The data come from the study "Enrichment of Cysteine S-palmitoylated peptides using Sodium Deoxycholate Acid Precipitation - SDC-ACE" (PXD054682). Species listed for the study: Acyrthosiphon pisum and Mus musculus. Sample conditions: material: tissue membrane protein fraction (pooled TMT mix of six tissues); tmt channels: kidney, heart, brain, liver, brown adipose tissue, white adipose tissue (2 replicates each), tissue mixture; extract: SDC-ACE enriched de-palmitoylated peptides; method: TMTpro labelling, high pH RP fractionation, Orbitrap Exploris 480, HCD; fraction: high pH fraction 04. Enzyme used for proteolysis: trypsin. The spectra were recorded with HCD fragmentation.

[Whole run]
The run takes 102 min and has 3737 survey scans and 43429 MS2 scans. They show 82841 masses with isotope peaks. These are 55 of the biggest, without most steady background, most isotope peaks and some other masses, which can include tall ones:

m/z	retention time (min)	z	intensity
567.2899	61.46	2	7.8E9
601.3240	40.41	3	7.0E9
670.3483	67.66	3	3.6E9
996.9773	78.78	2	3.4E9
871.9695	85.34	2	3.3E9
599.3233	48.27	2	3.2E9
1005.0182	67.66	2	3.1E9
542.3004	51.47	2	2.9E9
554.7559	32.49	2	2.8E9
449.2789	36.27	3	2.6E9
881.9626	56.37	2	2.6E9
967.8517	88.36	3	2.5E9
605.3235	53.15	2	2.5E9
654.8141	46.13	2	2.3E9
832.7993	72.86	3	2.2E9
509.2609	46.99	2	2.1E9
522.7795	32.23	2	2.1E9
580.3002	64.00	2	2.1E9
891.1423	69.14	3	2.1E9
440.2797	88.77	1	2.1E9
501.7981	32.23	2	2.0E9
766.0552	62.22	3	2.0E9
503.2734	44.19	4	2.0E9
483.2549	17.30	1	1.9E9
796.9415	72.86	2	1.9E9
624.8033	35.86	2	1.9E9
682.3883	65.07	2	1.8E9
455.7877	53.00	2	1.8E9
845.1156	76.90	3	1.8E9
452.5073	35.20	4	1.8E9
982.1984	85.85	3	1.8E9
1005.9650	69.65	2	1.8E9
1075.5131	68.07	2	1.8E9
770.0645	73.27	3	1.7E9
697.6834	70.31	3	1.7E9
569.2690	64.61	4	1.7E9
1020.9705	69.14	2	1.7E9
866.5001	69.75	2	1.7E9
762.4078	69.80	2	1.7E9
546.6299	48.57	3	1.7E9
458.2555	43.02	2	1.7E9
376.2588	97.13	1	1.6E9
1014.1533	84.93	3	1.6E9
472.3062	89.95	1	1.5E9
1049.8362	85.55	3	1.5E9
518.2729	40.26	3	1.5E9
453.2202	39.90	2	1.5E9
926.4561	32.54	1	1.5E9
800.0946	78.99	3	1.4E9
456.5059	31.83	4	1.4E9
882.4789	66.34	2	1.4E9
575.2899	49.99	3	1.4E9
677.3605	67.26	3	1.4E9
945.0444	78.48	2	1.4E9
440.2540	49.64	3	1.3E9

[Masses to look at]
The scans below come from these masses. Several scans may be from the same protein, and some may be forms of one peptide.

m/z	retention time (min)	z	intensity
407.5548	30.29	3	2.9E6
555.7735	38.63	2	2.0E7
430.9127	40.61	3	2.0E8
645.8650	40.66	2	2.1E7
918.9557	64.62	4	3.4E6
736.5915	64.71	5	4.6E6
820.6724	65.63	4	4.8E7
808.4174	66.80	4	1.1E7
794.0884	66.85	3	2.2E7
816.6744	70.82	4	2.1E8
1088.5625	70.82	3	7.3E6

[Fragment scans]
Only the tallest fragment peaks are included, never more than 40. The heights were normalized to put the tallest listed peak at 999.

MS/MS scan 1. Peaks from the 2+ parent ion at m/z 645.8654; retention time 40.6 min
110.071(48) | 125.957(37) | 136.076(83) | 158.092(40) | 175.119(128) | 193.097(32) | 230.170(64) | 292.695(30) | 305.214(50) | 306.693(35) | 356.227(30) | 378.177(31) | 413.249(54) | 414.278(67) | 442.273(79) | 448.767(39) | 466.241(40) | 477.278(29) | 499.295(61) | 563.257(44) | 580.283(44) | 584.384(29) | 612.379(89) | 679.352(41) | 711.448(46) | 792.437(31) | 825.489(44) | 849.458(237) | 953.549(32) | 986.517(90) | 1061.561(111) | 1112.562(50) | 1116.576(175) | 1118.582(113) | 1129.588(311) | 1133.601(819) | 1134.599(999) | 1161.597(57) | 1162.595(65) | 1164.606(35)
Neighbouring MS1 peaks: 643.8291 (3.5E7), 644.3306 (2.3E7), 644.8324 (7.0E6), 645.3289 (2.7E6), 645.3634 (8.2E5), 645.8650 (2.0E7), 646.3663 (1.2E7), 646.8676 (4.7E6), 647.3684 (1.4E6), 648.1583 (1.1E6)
Ions assigned: 175.119 is y(1) +R, 466.241 is y(4) +AGY, 580.283 is y(5) +N, 679.352 is y(6) +V, 792.437 is y(7) +L, 849.458 is y(8) +G, 442.273 is b(1) +[+304.2071]-H, 499.295 is b(2) +G, 612.379 is b(3) +L, 711.448 is b(4) +V, 356.227 is b(4)²⁺, 825.489 is b(5) +N, 413.249 is b(5)²⁺, 448.767 is b(6)²⁺ +A, 953.549 is b(7) +G, 477.278 is b(7)²⁺, 158.092 is y(1)-NH3, 378.177 is y(3)-NH3, 563.257 is y(5)-NH3, 414.278 is a(1), 584.384 is a(3), 110.071 is immonium H, 136.076 is immonium Y, 305.214 is tag ion
Candidate: [+304.2071]-HGLVNAGYR, 99%

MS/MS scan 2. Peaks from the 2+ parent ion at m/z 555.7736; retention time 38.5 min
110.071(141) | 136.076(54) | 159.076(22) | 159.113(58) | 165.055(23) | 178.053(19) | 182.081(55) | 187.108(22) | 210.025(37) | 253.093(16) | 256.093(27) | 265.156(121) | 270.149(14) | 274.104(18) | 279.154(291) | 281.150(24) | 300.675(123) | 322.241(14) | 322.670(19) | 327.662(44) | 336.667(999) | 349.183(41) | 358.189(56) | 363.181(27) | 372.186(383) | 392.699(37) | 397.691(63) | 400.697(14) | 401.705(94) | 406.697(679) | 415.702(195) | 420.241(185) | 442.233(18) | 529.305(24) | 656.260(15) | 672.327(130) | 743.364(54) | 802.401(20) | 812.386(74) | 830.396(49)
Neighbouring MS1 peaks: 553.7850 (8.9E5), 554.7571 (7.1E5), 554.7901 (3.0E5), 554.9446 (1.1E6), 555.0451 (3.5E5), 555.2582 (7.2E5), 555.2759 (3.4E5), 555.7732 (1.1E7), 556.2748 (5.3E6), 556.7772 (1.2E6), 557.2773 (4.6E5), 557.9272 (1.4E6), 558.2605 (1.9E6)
Ions assigned: 182.081 is y(1) +Y, 281.150 is y(2) +V, 420.241 is b(1) +[+304.2071]-D, 672.327 is b(3) +HD, 743.364 is b(4) +A, 372.186 is b(4)²⁺, 830.396 is b(5) +S, 415.702 is b(5)²⁺, 363.181 is b(4)-H2O²⁺, 812.386 is b(5)-H2O, 406.697 is b(5)-H2O²⁺, 529.305 is a(2), 802.401 is a(5), 159.076 is int AS, 159.113 is int SV-CO, 187.108 is int SV, 253.093 is int HD, 256.093 is int DAS-H2O, 274.104 is int DAS, 110.071 is immonium H, 136.076 is immonium Y
Candidate: [+304.2071]-DHDASVY, 95%

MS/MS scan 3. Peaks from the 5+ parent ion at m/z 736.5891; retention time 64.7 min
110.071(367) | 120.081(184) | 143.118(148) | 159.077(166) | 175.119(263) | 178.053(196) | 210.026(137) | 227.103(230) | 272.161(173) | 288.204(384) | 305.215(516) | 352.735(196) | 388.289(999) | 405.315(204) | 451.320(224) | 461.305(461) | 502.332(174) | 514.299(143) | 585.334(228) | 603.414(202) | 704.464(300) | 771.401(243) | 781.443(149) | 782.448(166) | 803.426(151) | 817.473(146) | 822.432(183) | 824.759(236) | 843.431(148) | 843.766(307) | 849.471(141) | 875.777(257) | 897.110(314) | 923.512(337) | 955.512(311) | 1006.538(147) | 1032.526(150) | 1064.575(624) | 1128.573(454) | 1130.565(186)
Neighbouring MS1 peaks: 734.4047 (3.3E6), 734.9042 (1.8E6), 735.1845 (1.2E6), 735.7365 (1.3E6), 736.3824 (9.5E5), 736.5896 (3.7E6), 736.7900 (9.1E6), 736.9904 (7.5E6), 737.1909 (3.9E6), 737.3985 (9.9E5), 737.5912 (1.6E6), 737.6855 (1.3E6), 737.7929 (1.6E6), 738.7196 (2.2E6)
Ions assigned: 175.119 is y(1) +R, 288.204 is y(2) +L, 514.299 is y(4) +PE, 585.334 is y(5) +A, 771.401 is y(7) +GE, 1128.573 is y(10) +PLM[+15.9949], 849.471 is y(12)²⁺ +HK[+304.2071], 955.512 is y(14)²⁺ +PD, 843.431 is y(20)³⁺, 159.077 is b(2) +TG, 272.161 is b(3) +I, 704.464 is b(4) +K[+304.2071], 352.735 is b(4)²⁺, 1064.575 is y(10)-CH4SO, 817.473 is y(12)-CH4SO²⁺, 923.512 is y(14)-CH4SO²⁺, 603.414 is int GIK[+304.2071], 782.448 is int PDHK[+304.2071], 110.071 is immonium H, 120.081 is immonium F, 305.215 is tag ion, 843.766 is y(20)³⁺ M+1
Candidate: TGIK[+304.2071]STVC[+57.0215]GPESFTPDHK[+304.2071]PLM[+15.9949]GEAPELR, 85%

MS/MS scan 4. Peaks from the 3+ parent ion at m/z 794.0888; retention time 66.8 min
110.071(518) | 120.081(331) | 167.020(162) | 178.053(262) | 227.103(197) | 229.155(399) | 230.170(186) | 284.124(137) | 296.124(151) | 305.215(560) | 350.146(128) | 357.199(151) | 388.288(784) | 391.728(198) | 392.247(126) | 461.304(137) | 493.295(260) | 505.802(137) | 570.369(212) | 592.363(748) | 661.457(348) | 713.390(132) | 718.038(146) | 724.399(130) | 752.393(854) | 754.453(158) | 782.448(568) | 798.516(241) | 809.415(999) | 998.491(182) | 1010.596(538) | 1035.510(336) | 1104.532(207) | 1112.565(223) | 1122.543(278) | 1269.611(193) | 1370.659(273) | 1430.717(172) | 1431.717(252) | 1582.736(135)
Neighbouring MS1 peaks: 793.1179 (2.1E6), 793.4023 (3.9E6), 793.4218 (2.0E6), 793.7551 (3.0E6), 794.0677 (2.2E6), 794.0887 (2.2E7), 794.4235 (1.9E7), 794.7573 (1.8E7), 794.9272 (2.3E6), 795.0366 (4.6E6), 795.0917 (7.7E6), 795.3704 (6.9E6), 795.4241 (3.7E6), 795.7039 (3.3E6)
Ions assigned: 229.155 is y(2) +PL, 661.457 is y(3) +K[+304.2071], 798.516 is y(4) +H, 1010.596 is y(6) +PD, 505.802 is y(6)²⁺, 392.247 is b(1) +[+304.2071]-S, 493.295 is b(2) +T, 592.363 is b(3) +V, 752.393 is b(4) +C[+57.0215], 809.415 is b(5) +G, 1035.510 is b(7) +PE, 1122.543 is b(8) +S, 1269.611 is b(9) +F, 1370.659 is b(10) +T, 1582.736 is b(12) +PD, 1104.532 is b(8)-H2O, 724.399 is a(4), 227.103 is int PE, 284.124 is int GPE, 350.146 is int PDH, 570.369 is int HK[+304.2071], 782.448 is int PDHK[+304.2071], 110.071 is immonium H, 120.081 is immonium F, 305.215 is tag ion
Candidate: [+304.2071]-STVC[+57.0215]GPESFTPDHK[+304.2071]PL, 99%

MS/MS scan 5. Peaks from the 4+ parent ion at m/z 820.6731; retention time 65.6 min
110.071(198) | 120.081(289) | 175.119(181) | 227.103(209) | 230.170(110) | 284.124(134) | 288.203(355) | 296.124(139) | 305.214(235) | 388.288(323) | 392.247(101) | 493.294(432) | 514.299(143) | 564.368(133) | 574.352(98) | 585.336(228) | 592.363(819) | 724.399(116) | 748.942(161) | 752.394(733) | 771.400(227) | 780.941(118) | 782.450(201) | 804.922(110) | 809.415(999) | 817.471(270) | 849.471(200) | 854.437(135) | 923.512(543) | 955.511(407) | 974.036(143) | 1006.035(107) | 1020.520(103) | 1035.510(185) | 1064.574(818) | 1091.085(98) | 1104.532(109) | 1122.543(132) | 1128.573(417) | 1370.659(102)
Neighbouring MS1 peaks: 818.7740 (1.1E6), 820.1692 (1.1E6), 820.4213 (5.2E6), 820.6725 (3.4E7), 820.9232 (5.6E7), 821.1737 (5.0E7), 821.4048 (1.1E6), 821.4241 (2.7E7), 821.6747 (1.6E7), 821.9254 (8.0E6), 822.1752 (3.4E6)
Relative to scan 3, the neutral mass is about 399.25 Da lighter. Shared peaks include that scan's y(1), y(2), y(4), y(5), y(7), y(10), y(12)²⁺ and y(14)²⁺.
Ions assigned: 175.119 is y(1) +R, 288.203 is y(2) +L, 514.299 is y(4) +PE, 585.336 is y(5) +A, 771.400 is y(7) +GE, 1128.573 is y(10) +PLM[+15.9949], 780.941 is y(11)²⁺ +K[+304.2071], 849.471 is y(12)²⁺ +H, 955.511 is y(14)²⁺ +PD, 1006.035 is y(15)²⁺ +T, 392.247 is b(1) +[+304.2071]-S, 493.294 is b(2) +T, 592.363 is b(3) +V, 752.394 is b(4) +C[+57.0215], 809.415 is b(5) +G, 1035.510 is b(7) +PE, 1122.543 is b(8) +S, 1370.659 is b(10) +FT, 854.437 is y(8)-CH4SO, 1064.574 is y(10)-CH4SO, 748.942 is y(11)-CH4SO²⁺, 817.471 is y(12)-CH4SO²⁺, 923.512 is y(14)-CH4SO²⁺, 974.036 is y(15)-CH4SO²⁺, 574.352 is b(3)-H2O, 1104.532 is b(8)-H2O, 564.368 is a(3), 724.399 is a(4), 227.103 is int PE, 284.124 is int GPE, 782.450 is int PDHK[+304.2071], 110.071 is immonium H, 120.081 is immonium F, 305.214 is tag ion
Candidate: [+304.2071]-STVC[+57.0215]GPESFTPDHK[+304.2071]PLM[+15.9949]GEAPELR, 99%

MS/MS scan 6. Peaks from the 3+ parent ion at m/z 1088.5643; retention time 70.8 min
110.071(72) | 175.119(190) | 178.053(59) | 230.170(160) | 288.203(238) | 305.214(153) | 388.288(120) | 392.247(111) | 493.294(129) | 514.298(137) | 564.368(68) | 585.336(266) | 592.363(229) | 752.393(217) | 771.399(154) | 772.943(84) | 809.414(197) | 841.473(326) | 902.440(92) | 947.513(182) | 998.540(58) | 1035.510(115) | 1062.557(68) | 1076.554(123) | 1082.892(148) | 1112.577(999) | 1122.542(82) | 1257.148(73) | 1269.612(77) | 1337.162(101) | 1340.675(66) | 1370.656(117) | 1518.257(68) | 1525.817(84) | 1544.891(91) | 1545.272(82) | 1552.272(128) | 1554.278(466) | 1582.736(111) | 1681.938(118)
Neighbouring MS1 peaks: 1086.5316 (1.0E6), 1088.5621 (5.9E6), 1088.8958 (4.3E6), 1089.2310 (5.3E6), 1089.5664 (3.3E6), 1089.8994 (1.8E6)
Compared with scan 5, the neutral mass is about 15.99 Da lighter. Recurring here: that scan's b(7), b(8), b(10), y(1), y(2), y(4), y(5) and y(7). Moved by the same mass, divided by the ion's charge: that scan's y(10) to 1112.577, y(11)²⁺ to 772.943, y(12)²⁺ to 841.473, y(14)²⁺ to 947.513.
Ions assigned: 175.119 is y(1) +R, 288.203 is y(2) +L, 514.298 is y(4) +PE, 585.336 is y(5) +A, 771.399 is y(7) +GE, 902.440 is y(8) +M, 1112.577 is y(10) +PL, 1544.891 is y(11) +K[+304.2071], 772.943 is y(11)²⁺, 1681.938 is y(12) +H, 841.473 is y(12)²⁺, 947.513 is y(14)²⁺ +PD, 392.247 is b(1) +[+304.2071]-S, 493.294 is b(2) +T, 592.363 is b(3) +V, 752.393 is b(4) +C[+57.0215], 809.414 is b(5) +G, 1035.510 is b(7) +PE, 1122.542 is b(8) +S, 1269.612 is b(9) +F, 1370.656 is b(10) +T, 1582.736 is b(12) +PD, 1076.554 is b(14)²⁺ +HK[+304.2071], 1545.272 is b(23)²⁺, 1062.557 is y(16)-H2O²⁺, 564.368 is a(3), 1082.892 is precursor-NH3³⁺, 110.071 is immonium H, 305.214 is tag ion
Candidate: [+304.2071]-STVC[+57.0215]GPESFTPDHK[+304.2071]PLMGEAPELR, 99%

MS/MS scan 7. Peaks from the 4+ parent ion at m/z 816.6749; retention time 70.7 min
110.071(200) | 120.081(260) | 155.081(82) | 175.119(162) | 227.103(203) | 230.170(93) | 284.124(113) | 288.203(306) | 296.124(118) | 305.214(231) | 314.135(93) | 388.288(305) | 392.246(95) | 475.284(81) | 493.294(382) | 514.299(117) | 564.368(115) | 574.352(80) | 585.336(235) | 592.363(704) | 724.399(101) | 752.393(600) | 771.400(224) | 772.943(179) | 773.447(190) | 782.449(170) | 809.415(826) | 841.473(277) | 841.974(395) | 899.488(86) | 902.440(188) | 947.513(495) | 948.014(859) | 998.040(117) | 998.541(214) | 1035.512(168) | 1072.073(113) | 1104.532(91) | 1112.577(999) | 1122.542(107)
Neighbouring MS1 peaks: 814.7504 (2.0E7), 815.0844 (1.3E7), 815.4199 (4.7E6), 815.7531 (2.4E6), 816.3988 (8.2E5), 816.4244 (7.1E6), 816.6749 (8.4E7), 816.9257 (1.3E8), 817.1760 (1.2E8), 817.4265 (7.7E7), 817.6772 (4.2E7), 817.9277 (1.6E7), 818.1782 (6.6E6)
Same neutral mass as scan 6, in a different charge state and at about the same time. Recurring here: scan 6's y(4), y(5), y(7), y(8), y(10), y(11)²⁺, y(12)²⁺ and y(14)²⁺.
Ions assigned: 175.119 is y(1) +R, 288.203 is y(2) +L, 514.299 is y(4) +PE, 585.336 is y(5) +A, 771.400 is y(7) +GE, 902.440 is y(8) +M, 1112.577 is y(10) +PL, 772.943 is y(11)²⁺ +K[+304.2071], 841.473 is y(12)²⁺ +H, 947.513 is y(14)²⁺ +PD, 998.040 is y(15)²⁺ +T, 392.246 is b(1) +[+304.2071]-S, 493.294 is b(2) +T, 592.363 is b(3) +V, 752.393 is b(4) +C[+57.0215], 809.415 is b(5) +G, 1035.512 is b(7) +PE, 1122.542 is b(8) +S, 475.284 is b(2)-H2O, 574.352 is b(3)-H2O, 1104.532 is b(8)-H2O, 564.368 is a(3), 724.399 is a(4), 155.081 is int GP, 227.103 is int PE, 284.124 is int GPE, 296.124 is int PES-H2O, 314.135 is int PES, 782.449 is int PDHK[+304.2071], 110.071 is immonium H, 120.081 is immonium F, 305.214 is tag ion, 773.447 is y(11)²⁺ M+1, 841.974 is y(12)²⁺ M+1, 948.014 is y(14)²⁺ M+1, 998.541 is y(15)²⁺ M+1
Candidate: [+304.2071]-STVC[+57.0215]GPESFTPDHK[+304.2071]PLMGEAPELR, 99%

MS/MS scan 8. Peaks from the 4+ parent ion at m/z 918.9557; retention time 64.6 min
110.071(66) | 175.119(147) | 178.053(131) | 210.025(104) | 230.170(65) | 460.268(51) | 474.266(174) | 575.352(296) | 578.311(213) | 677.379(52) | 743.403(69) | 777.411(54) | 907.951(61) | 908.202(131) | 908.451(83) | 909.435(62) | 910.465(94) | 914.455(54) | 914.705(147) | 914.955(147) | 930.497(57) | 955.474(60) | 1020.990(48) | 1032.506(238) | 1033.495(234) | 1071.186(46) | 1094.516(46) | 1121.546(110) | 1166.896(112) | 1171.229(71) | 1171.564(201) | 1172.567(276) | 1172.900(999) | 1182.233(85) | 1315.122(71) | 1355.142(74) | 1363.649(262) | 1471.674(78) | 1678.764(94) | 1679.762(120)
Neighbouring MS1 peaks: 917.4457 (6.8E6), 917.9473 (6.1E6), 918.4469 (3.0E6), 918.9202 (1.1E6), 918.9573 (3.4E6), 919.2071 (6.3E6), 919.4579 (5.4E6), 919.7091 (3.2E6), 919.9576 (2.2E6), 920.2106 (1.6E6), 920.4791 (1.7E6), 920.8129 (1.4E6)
Ions assigned: 175.119 is y(1) +R, 575.352 is y(5), 777.411 is y(7) +SD, 1121.546 is y(11), 1094.516 is y(19)²⁺, 1315.122 is y(24)²⁺, 1363.649 is y(25)²⁺ +P, 909.435 is y(25)³⁺, 1032.506 is y(28)³⁺ +VNR, 578.311 is b(3) +[+304.2071]-SAD, 677.379 is b(4) +V, 474.266 is b(6)²⁺ +NR, 743.403 is b(12)²⁺, 955.474 is b(15)²⁺ +YTC[+57.0215], 1020.990 is b(16)²⁺ +M, 1033.495 is b(26)³⁺, 1071.186 is b(27)³⁺ +L, 1166.896 is b(30)³⁺ +TVS, 1355.142 is y(25)-NH3²⁺, 930.497 is b(6)-NH3, 914.455 is precursor-H2O⁴⁺, 914.705 is precursor-NH3⁴⁺, 914.955 is precursor-NH3⁴⁺ M+1
Candidate: [+304.2071]-SADVNRPPGSTVYTC[+57.0215]MLNQRGGTESDLTVSR, 90%

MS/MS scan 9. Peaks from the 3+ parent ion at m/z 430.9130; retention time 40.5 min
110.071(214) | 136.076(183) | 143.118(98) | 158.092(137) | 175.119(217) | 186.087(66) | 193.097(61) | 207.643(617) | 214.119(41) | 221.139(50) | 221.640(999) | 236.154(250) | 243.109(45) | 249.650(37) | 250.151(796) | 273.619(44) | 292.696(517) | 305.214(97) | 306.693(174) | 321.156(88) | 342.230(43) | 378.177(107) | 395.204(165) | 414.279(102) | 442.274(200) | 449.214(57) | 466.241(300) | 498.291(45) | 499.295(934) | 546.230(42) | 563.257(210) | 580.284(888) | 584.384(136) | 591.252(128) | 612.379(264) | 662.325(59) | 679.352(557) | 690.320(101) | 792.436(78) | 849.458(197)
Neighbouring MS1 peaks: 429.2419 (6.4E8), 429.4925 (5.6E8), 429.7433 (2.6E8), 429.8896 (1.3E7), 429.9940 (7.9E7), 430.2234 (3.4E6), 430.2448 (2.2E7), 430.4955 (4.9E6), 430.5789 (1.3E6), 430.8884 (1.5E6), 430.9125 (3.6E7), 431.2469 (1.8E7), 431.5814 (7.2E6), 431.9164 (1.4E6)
Same neutral mass as scan 1, at another charge and at about the same time. Recurring here: scan 1's b(2), b(3), y(1), y(4), y(5), y(6), y(7) and y(8).
Ions assigned: 175.119 is y(1) +R, 395.204 is y(3) +GY, 466.241 is y(4) +A, 580.284 is y(5) +N, 679.352 is y(6) +V, 792.436 is y(7) +L, 849.458 is y(8) +G, 442.274 is b(1) +[+304.2071]-H, 221.640 is b(1)²⁺, 499.295 is b(2) +G, 250.151 is b(2)²⁺, 612.379 is b(3) +L, 306.693 is b(3)²⁺, 158.092 is y(1)-NH3, 321.156 is y(2)-NH3, 378.177 is y(3)-NH3, 449.214 is y(4)-NH3, 563.257 is y(5)-NH3, 662.325 is y(6)-NH3, 414.279 is a(1), 584.384 is a(3), 186.087 is int NA, 214.119 is int VN, 243.109 is int NAG, 110.071 is immonium H, 136.076 is immonium Y, 305.214 is tag ion
Candidate: [+304.2071]-HGLVNAGYR, 99%

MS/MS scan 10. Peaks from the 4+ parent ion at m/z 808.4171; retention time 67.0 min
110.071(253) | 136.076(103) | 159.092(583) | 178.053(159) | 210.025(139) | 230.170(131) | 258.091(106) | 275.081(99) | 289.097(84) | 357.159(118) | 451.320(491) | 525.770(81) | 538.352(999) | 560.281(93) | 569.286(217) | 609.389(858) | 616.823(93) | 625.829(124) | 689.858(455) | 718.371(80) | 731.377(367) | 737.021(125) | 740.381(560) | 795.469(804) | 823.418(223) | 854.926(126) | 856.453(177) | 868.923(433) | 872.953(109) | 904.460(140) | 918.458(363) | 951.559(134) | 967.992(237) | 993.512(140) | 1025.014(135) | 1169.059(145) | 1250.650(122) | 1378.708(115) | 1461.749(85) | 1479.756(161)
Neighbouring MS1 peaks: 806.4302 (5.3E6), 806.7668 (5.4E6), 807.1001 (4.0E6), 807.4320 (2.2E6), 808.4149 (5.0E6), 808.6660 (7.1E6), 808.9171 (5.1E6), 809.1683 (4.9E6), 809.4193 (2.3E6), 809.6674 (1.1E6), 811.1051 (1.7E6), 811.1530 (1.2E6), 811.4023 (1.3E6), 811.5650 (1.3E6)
Ions assigned: 451.320 is y(1) +K[+304.2071], 538.352 is y(2) +S, 609.389 is y(3) +A, 795.469 is y(4) +W, 951.559 is y(6) +GV, 856.453 is b(8), 993.512 is b(9) +H, 525.770 is b(10)²⁺ +G, 569.286 is b(11)²⁺ +S, 1250.650 is b(12) +I, 625.829 is b(12)²⁺, 1378.708 is b(13) +Q, 689.858 is b(13)²⁺, 1479.756 is b(14) +T, 740.381 is b(14)²⁺, 868.923 is b(16)²⁺ +PC[+57.0215], 918.458 is b(17)²⁺ +V, 967.992 is b(18)²⁺ +V, 1025.014 is b(19)²⁺ +N, 737.021 is b(20)³⁺ +C[+57.0215], 1169.059 is b(22)²⁺ +AG, 560.281 is b(11)-H2O²⁺, 616.823 is b(12)-H2O²⁺, 1461.749 is b(14)-H2O, 731.377 is b(14)-H2O²⁺, 258.091 is int PC[+57.0215], 275.081 is int NC[+57.0215], 289.097 is int C[+57.0215]AG, 357.159 is int PC[+57.0215]V, 110.071 is immonium H, 159.092 is immonium W
Candidate: RVAAVETEHGSIQTPC[+57.0215]VVNC[+57.0215]AGVWASK[+304.2071], 99%

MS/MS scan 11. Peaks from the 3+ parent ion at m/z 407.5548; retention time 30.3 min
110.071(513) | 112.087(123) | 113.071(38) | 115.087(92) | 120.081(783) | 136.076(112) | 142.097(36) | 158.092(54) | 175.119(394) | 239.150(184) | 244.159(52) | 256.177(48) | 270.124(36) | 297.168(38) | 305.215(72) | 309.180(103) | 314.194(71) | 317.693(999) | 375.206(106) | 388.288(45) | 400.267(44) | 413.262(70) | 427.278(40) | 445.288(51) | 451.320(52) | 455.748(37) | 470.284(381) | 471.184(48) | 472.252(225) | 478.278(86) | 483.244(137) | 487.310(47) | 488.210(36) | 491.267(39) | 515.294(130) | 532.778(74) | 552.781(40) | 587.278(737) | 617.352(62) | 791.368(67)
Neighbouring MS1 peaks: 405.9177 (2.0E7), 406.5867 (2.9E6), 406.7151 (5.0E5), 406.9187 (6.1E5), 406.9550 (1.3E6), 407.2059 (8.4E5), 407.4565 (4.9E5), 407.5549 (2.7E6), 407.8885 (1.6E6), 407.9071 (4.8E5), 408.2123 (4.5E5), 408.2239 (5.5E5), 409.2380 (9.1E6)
Ions assigned: 175.119 is y(1) +R, 487.310 is y(4) +GVR, 244.159 is y(4)²⁺, 317.693 is y(5)²⁺ +F, 375.206 is y(6)²⁺ +D, 483.244 is y(8)²⁺ +TD, 256.177 is b(2) +VR, 472.252 is b(4) +TD, 587.278 is b(5) +D, 791.368 is b(7) +FG, 158.092 is y(1)-NH3, 314.194 is y(2)-NH3, 413.262 is y(3)-NH3, 470.284 is y(4)-NH3, 617.352 is y(5)-NH3, 309.180 is y(5)-NH3²⁺, 552.781 is y(9)-NH3²⁺, 239.150 is b(2)-NH3, 120.081 is b(2)-NH3²⁺, 488.210 is int RTDD, 112.087 is immonium R-NH3
Candidate: VRTDDFGVRR, 99%

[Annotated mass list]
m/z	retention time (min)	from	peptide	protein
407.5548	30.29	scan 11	VRTDDFGVRR	Sardh
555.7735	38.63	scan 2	[+304.2071]-DHDASVY	Sardh
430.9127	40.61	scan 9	[+304.2071]-HGLVNAGYR	Sardh
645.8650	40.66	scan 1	[+304.2071]-HGLVNAGYR	Sardh
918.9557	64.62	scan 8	[+304.2071]-SADVNRPPGSTVYTC[+57.0215]MLNQRGGTESDLTVSR	Sardh
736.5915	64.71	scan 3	TGIK[+304.2071]STVC[+57.0215]GPESFTPDHK[+304.2071]PLM[+15.9949]GEAPELR	Sardh
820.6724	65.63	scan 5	[+304.2071]-STVC[+57.0215]GPESFTPDHK[+304.2071]PLM[+15.9949]GEAPELR	Sardh
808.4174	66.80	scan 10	RVAAVETEHGSIQTPC[+57.0215]VVNC[+57.0215]AGVWASK[+304.2071]	Sardh
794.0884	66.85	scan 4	[+304.2071]-STVC[+57.0215]GPESFTPDHK[+304.2071]PL	Sardh
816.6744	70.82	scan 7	[+304.2071]-STVC[+57.0215]GPESFTPDHK[+304.2071]PLMGEAPELR	Sardh
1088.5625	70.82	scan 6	[+304.2071]-STVC[+57.0215]GPESFTPDHK[+304.2071]PLMGEAPELR	Sardh

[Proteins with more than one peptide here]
- Scans 1, 2, 3, 4, 5, 6, 7, 8, 9, 10 and 11: 8 peptides of Sarcosine dehydrogenase, mitochondrial (Sardh, Q99LB7). These scans cover residues 243-278, 313-319, 375-402, 596-626 and 759-767 of its 919 residues.